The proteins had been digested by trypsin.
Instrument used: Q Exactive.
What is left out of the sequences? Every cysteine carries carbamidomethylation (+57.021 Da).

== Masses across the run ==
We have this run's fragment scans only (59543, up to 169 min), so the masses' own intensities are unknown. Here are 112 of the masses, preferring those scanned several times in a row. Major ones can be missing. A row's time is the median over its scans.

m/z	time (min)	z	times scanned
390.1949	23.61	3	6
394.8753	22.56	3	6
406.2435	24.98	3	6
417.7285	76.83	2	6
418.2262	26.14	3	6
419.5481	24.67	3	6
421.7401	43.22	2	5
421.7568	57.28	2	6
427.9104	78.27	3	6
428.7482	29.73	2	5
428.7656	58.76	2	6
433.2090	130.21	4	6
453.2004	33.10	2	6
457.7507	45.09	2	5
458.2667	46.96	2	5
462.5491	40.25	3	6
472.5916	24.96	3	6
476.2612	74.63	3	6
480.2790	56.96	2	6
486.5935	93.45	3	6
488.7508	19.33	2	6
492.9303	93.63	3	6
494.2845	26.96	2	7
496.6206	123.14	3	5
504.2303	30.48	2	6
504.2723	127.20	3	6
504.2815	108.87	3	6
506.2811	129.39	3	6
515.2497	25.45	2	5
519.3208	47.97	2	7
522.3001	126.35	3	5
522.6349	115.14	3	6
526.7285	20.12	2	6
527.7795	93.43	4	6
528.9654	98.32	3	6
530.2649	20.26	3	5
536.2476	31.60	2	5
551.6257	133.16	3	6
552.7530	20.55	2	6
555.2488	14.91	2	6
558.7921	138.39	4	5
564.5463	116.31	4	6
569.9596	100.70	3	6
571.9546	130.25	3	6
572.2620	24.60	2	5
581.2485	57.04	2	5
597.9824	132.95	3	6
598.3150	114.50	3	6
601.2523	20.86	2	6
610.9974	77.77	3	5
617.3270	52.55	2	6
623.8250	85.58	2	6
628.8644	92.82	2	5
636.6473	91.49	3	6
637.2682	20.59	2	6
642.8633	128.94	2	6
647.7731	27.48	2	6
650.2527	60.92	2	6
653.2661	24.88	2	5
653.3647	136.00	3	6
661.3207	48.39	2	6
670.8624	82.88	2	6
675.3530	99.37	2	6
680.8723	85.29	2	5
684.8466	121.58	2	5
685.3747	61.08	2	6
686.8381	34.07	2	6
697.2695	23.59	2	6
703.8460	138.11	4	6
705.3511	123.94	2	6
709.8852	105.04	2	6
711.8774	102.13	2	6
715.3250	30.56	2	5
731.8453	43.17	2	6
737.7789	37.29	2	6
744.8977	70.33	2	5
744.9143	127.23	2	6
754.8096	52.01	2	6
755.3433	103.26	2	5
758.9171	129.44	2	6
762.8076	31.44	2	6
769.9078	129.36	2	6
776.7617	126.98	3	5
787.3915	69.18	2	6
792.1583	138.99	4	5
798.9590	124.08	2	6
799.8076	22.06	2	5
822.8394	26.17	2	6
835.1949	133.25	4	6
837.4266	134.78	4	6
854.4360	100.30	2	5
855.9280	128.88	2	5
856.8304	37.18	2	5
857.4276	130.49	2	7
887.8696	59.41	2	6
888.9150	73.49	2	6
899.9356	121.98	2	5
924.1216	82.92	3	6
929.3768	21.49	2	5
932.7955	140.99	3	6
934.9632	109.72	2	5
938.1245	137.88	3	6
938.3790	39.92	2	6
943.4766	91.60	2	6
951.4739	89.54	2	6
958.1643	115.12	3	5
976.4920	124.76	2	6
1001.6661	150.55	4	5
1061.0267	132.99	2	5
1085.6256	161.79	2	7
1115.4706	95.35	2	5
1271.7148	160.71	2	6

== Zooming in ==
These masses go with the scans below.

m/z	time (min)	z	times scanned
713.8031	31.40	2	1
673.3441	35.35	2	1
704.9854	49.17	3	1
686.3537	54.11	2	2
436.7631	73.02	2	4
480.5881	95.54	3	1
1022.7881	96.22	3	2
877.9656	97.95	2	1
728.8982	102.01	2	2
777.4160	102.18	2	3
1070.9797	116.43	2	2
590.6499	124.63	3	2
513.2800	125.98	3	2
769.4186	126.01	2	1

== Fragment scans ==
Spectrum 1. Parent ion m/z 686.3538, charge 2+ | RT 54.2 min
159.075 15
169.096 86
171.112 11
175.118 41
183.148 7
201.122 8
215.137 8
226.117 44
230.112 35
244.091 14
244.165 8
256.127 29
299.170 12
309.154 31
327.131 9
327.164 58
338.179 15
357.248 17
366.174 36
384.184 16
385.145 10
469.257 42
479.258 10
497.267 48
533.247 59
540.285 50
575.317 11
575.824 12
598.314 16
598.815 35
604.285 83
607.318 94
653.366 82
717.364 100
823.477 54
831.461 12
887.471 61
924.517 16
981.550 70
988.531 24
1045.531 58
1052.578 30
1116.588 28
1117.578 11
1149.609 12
Assignments:
ion	m/z
y1 +R	175.118
y5	533.247
y6 +A	604.285
y7 +I	717.364
y9 +GI	887.471
y11 +GT	1045.531
y12 +A	1116.588
y13(2+) +P	607.318
b2 +SA	159.075
b3 +P	256.127
b4 +A	327.164
b5 +G	384.184
y6-64	540.285
y7-64	653.366
y9-64	823.477
y10-64	924.517
y12-64	1052.578
y13-64(2+)	575.317
y13-18(2+)	598.314
b4-18	309.154
b5-18	366.174
a4	299.170
internal AP	169.096
internal GI	171.112
internal PAG	226.117
internal AGT	230.112
internal PAGTGI	497.267
y13-64(2+)+i	575.824
Call: SAPAGTGIIAGGPM[Oxidation]R
Conf.: 0.99

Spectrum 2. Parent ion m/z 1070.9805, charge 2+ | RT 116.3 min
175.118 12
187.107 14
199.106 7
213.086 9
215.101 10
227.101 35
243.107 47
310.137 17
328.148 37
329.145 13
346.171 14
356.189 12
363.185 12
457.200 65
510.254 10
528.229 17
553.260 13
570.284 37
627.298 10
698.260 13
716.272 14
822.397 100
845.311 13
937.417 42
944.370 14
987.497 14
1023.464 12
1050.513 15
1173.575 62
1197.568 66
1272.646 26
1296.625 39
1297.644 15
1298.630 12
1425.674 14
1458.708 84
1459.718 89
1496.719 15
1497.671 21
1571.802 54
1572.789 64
Assignments:
ion	m/z
y3 +SKE	363.185
y4 +F	510.254
y7 +PNT	822.397
y8 +D	937.417
y9 +L	1050.513
y10 +F	1197.568
y11 +V	1296.625
y12 +E	1425.674
y13 +A	1496.719
b7	716.272
b8 +E	845.311
b9 +V	944.370
b7-18	698.260
internal PET-18	310.137
internal PET	328.148
internal PETAE	528.229
internal PETAEV	627.298
Call: DSDPETAEVFLDPNTFSKE
Conf.: 0.99

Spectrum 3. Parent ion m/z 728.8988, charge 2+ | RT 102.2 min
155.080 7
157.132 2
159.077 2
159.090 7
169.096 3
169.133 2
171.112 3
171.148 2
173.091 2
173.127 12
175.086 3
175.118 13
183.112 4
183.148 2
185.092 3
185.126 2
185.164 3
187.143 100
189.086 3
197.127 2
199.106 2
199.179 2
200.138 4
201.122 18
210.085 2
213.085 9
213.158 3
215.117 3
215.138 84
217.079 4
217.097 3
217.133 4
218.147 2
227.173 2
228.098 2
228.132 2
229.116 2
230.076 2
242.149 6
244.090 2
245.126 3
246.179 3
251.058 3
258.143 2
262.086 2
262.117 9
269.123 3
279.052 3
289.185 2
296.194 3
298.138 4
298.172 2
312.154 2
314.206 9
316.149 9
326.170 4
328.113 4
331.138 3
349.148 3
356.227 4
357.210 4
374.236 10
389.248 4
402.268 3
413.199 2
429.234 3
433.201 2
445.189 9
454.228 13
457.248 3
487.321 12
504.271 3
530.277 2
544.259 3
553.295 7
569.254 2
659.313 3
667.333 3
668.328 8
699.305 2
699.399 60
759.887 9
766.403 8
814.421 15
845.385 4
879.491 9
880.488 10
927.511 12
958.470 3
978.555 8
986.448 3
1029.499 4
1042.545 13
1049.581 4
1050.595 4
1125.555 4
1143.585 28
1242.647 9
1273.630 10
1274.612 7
Assignments: none made
Call: no confident match

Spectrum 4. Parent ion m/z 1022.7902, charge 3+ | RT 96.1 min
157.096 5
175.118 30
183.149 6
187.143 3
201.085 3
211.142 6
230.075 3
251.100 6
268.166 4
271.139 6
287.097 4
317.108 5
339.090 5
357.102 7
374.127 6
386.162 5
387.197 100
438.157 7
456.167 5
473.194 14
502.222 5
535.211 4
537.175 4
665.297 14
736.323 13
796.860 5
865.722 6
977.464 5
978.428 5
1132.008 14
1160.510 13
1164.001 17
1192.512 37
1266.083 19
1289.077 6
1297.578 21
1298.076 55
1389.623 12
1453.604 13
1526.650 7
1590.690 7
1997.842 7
Assignments:
ion	m/z
y1 +R	175.118
y3 +PD	387.197
y4 +D	502.222
y6 +AY	736.323
y8 +QL	977.464
y12	1453.604
y13 +H	1590.690
y19(2+)	1164.001
y20(2+) +G	1192.512
y22(2+) +PI	1297.578
b2 +VG	157.096
b3 +N	271.139
b4 +D	386.162
b5 +S	473.194
y12-64	1389.623
y19-64(2+)	1132.008
y20-64(2+)	1160.510
y22-17(2+)	1289.077
b5-17	456.167
internal PI-28	183.149
internal AE	201.085
internal PI	211.142
internal ND	230.075
internal PIG	268.166
internal GND	287.097
internal NDS	317.108
internal GNDS	374.127
y22(2+)+i	1298.076
Call: VGNDSPIGPANQYYHAEM[Oxidation]EQLAYDPDR
Conf.: 0.99

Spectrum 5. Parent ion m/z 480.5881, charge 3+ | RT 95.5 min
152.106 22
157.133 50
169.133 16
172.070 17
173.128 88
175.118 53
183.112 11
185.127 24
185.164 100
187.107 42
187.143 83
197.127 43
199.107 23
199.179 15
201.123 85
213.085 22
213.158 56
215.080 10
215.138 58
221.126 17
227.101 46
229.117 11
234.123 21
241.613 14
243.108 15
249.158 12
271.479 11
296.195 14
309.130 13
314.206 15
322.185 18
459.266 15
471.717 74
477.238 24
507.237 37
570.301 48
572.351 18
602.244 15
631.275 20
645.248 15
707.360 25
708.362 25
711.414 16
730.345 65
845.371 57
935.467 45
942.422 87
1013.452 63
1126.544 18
Assignments:
ion	m/z
y8	708.362
y9 +D[Cation:Na]	845.371
y10 +P	942.422
y10(2+)	471.717
y11 +A	1013.452
y11(2+)	507.237
y12 +I	1126.544
b2 +LT	215.138
b3 +V	314.206
y5-18	477.238
b2-18	197.127
b3-18	296.195
a2	187.143
internal GGG	172.070
Call: LTVIAPDVGGGFGSK plus a sodium ion in place of a proton (+21.982 Da), site not determined
Conf.: 0.40

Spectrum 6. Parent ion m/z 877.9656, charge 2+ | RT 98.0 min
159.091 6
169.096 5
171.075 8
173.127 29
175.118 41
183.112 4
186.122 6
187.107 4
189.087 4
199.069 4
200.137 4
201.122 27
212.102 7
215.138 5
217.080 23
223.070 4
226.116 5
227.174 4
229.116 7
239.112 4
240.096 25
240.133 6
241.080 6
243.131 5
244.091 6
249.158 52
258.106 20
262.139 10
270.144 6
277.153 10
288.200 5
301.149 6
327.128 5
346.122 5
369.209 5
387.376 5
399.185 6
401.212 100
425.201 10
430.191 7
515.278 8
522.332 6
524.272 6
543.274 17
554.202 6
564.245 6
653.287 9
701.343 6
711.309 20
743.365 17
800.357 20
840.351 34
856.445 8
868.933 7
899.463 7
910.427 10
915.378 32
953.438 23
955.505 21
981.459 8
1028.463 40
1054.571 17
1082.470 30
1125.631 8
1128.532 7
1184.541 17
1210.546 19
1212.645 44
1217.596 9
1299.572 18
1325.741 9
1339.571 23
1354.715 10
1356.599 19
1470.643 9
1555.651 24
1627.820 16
Assignments:
ion	m/z
y1 +R	175.118
y3 +PE	401.212
y6 +QVD	743.365
y7 +L	856.445
y8 +V	955.505
y9 +V	1054.571
y10 +A	1125.631
y11 +S	1212.645
y12 +I	1325.741
b2 +KG	186.122
b3 +D	301.149
b4 +E	430.191
b5 +I	543.274
b7 +SA	701.343
b13	1354.715
b2-17	169.096
a5	515.278
Call: KGDEISAVVLQVDPER
Conf.: 0.99

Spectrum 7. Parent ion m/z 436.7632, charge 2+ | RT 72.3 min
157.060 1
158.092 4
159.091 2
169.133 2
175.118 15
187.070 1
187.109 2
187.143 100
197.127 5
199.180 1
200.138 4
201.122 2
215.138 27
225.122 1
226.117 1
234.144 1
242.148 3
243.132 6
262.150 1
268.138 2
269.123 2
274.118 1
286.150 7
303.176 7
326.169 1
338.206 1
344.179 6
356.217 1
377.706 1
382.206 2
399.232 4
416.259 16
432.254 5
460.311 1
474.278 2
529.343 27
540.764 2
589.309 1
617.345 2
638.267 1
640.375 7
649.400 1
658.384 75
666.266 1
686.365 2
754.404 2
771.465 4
Assignments:
ion	m/z
y1 +R	175.118
y3 +QI	416.259
y4 +I	529.343
y5 +E	658.384
y6 +I	771.465
b2 +TI	215.138
b3 +E	344.179
y1-17	158.092
y3-17	399.232
y5-18	640.375
b2-18	197.127
b3-18	326.169
a2	187.143
internal IE-18	225.122
internal IQ	242.148
internal IE	243.132
internal IEI-18	338.206
internal IEI	356.217
Call: TIEIQIR
Conf.: 0.30
Alternatives: TIELQLR 0.30; TIELQIR 0.30; TIEIIQR 0.05

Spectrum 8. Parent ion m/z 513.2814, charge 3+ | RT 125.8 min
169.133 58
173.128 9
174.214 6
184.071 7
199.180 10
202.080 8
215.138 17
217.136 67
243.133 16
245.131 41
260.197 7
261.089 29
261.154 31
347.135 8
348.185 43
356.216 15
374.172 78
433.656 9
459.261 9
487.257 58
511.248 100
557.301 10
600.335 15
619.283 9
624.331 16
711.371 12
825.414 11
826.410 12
Assignments: none made
Call: no peptide assigned

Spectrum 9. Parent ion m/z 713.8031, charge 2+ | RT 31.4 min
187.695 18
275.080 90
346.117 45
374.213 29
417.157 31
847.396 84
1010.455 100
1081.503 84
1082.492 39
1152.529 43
Assignments:
ion	m/z
y3 +AQR	374.213
y8	847.396
y9 +Y	1010.455
y10 +A	1081.503
y11 +A	1152.529
b2 +NC	275.080
b3 +A	346.117
b4 +A	417.157
Call: NCAAYATADDAQR
Conf.: 0.90

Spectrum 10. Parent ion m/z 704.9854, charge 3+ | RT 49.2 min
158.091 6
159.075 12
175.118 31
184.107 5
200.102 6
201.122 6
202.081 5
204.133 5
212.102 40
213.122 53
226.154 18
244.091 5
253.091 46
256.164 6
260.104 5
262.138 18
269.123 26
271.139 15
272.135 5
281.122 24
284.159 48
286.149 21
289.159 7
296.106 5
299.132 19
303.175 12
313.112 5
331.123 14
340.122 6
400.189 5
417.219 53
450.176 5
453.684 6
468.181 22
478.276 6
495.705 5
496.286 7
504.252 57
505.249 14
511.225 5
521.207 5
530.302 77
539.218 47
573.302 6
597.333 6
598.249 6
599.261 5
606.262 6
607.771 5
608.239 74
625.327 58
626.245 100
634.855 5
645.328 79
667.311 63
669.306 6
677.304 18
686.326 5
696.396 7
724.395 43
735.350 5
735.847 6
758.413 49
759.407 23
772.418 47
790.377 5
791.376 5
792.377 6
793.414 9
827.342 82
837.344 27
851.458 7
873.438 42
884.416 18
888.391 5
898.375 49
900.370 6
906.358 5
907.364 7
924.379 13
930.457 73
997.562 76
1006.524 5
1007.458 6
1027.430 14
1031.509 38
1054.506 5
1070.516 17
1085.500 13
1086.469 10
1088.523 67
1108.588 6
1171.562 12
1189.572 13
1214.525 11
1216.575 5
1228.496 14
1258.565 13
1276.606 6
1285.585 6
Assignments:
ion	m/z
y1 +R	175.118
y2 +N	289.159
y3 +Q	417.219
y4 +S	504.252
y5 +Y	667.311
y6 +C	827.342
y7 +A	898.375
y8 +E	1027.430
y10 +SN	1228.496
b2 +ER	286.149
b4 +PI	496.286
b5 +E	625.327
b6 +V	724.395
b7 +C	884.416
b9 +SN	1085.500
b10 +E	1214.525
b10(2+)	607.771
b11 +A	1285.585
y1-17	158.091
y2-17	272.135
y3-17	400.189
b2-17	269.123
b4-18	478.276
b10-17(2+)	599.261
a5	597.333
a6	696.396
internal SNE-18	313.112
internal SNE	331.123
Call: ERPIEVCSNEACYSQNR via the M+1 peak
Conf.: 0.90

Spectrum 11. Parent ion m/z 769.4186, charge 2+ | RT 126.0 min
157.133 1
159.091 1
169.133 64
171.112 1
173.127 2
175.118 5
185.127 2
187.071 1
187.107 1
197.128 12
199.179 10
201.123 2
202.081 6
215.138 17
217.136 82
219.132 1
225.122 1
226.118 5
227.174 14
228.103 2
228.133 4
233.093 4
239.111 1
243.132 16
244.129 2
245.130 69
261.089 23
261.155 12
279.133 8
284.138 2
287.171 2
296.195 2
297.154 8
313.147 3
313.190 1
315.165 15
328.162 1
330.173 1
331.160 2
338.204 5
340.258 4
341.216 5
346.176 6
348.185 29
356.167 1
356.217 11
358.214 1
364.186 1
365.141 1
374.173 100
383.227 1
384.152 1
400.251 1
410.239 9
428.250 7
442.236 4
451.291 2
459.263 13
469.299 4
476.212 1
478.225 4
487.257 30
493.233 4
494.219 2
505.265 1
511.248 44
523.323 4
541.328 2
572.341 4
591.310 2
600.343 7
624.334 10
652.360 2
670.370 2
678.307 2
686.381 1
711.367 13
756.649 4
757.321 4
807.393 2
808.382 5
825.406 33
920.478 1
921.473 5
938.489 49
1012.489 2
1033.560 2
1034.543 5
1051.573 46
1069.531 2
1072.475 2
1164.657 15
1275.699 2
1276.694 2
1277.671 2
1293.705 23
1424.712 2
Assignments: none made
Call: unknown

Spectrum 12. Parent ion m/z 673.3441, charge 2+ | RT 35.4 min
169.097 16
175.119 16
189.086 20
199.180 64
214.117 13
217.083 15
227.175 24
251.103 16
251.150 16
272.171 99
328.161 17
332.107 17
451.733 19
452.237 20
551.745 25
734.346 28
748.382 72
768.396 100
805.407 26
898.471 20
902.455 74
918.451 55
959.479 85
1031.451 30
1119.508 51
Assignments:
ion	m/z
y1 +R	175.119
y2 +P	272.171
y7	748.382
y8 +G	805.407
y9 +P	902.455
y9(2+)	451.733
y10 +G	959.479
y11 +C	1119.508
b2 +LL	227.175
y11-17(2+)	551.745
a2	199.180
y9(2+)+i	452.237
Call: LLCGPGPGNAHPR
Conf.: 0.99

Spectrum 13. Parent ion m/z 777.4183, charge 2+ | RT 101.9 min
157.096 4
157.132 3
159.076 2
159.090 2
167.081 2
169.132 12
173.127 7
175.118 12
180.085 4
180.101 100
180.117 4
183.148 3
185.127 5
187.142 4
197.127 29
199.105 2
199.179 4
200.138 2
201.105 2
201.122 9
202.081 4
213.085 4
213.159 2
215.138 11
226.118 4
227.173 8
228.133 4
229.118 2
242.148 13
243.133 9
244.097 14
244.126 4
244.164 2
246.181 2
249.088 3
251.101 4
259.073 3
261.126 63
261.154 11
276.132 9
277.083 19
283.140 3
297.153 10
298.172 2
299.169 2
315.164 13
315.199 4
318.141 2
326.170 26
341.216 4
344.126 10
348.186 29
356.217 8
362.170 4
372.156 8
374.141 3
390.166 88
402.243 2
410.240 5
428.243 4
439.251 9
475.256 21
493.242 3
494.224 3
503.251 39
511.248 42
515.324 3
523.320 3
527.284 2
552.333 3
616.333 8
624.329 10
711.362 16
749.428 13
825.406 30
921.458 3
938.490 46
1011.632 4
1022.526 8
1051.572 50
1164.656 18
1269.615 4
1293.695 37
Assignments: none made
Call: unassigned

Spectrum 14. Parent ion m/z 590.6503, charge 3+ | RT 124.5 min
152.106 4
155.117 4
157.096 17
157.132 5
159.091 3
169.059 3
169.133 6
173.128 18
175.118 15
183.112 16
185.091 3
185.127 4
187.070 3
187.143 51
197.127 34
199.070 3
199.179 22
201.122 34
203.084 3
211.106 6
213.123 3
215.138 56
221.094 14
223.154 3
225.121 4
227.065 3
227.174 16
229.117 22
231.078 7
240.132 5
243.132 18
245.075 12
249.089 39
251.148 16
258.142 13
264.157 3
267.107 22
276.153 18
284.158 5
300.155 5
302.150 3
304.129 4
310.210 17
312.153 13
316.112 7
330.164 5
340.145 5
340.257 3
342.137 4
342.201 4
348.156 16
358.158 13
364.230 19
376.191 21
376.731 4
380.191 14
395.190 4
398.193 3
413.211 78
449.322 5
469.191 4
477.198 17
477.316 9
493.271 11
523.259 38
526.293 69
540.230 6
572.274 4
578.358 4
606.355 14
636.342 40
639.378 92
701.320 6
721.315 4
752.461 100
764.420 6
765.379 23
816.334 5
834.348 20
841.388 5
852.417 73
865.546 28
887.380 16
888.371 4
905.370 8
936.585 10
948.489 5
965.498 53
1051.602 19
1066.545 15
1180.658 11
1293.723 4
Assignments:
ion	m/z
y2 +EK	276.153
y3 +H	413.211
y4 +L	526.293
y5 +L	639.378
y6 +I	752.461
y6(2+)	376.731
y7 +I	865.546
y8 +A	936.585
y9 +D	1051.602
y10 +E	1180.658
y11 +L	1293.723
b2 +M[Oxidation]T	249.089
b3 +V	348.156
b4 +E	477.198
b7 +LED	834.348
y2-18	258.142
b2-64	185.091
b2-18	231.078
b3-64	284.158
b5-18	572.274
b6-18	701.320
b7-18	816.334
b8-64	841.388
b8-18	887.380
a2	221.094
internal DAI	300.155
internal TVE-18	312.153
internal EDA	316.112
internal TVE	330.164
internal IIL	340.257
internal VEL	342.201
internal LED	358.158
internal LLH	364.230
internal LHE	380.191
internal ILLH	477.316
internal LLHE	493.271
Call: M[Oxidation]TVELEDAIILLHEK
Conf.: 0.99

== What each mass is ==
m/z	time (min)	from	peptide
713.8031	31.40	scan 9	NCAAYATADDAQR
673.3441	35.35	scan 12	LLCGPGPGNAHPR
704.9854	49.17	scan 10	ERPIEVCSNEACYSQNR via the M+1 peak
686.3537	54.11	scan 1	SAPAGTGIIAGGPM[Oxidation]R
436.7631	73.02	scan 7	TIEIQIR (I or L uncertain)
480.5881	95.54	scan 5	LTVIAPDVGGGFGSK and a sodium ion in place of a proton (+21.982 Da), position not fixed by the fragments (only a guess)
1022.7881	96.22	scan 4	VGNDSPIGPANQYYHAEM[Oxidation]EQLAYDPDR
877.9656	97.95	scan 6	KGDEISAVVLQVDPER
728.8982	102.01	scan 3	unknown
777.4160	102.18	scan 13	unknown
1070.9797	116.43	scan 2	DSDPETAEVFLDPNTFSKE
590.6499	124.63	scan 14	M[Oxidation]TVELEDAIILLHEK
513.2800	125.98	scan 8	unknown
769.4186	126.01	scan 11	unknown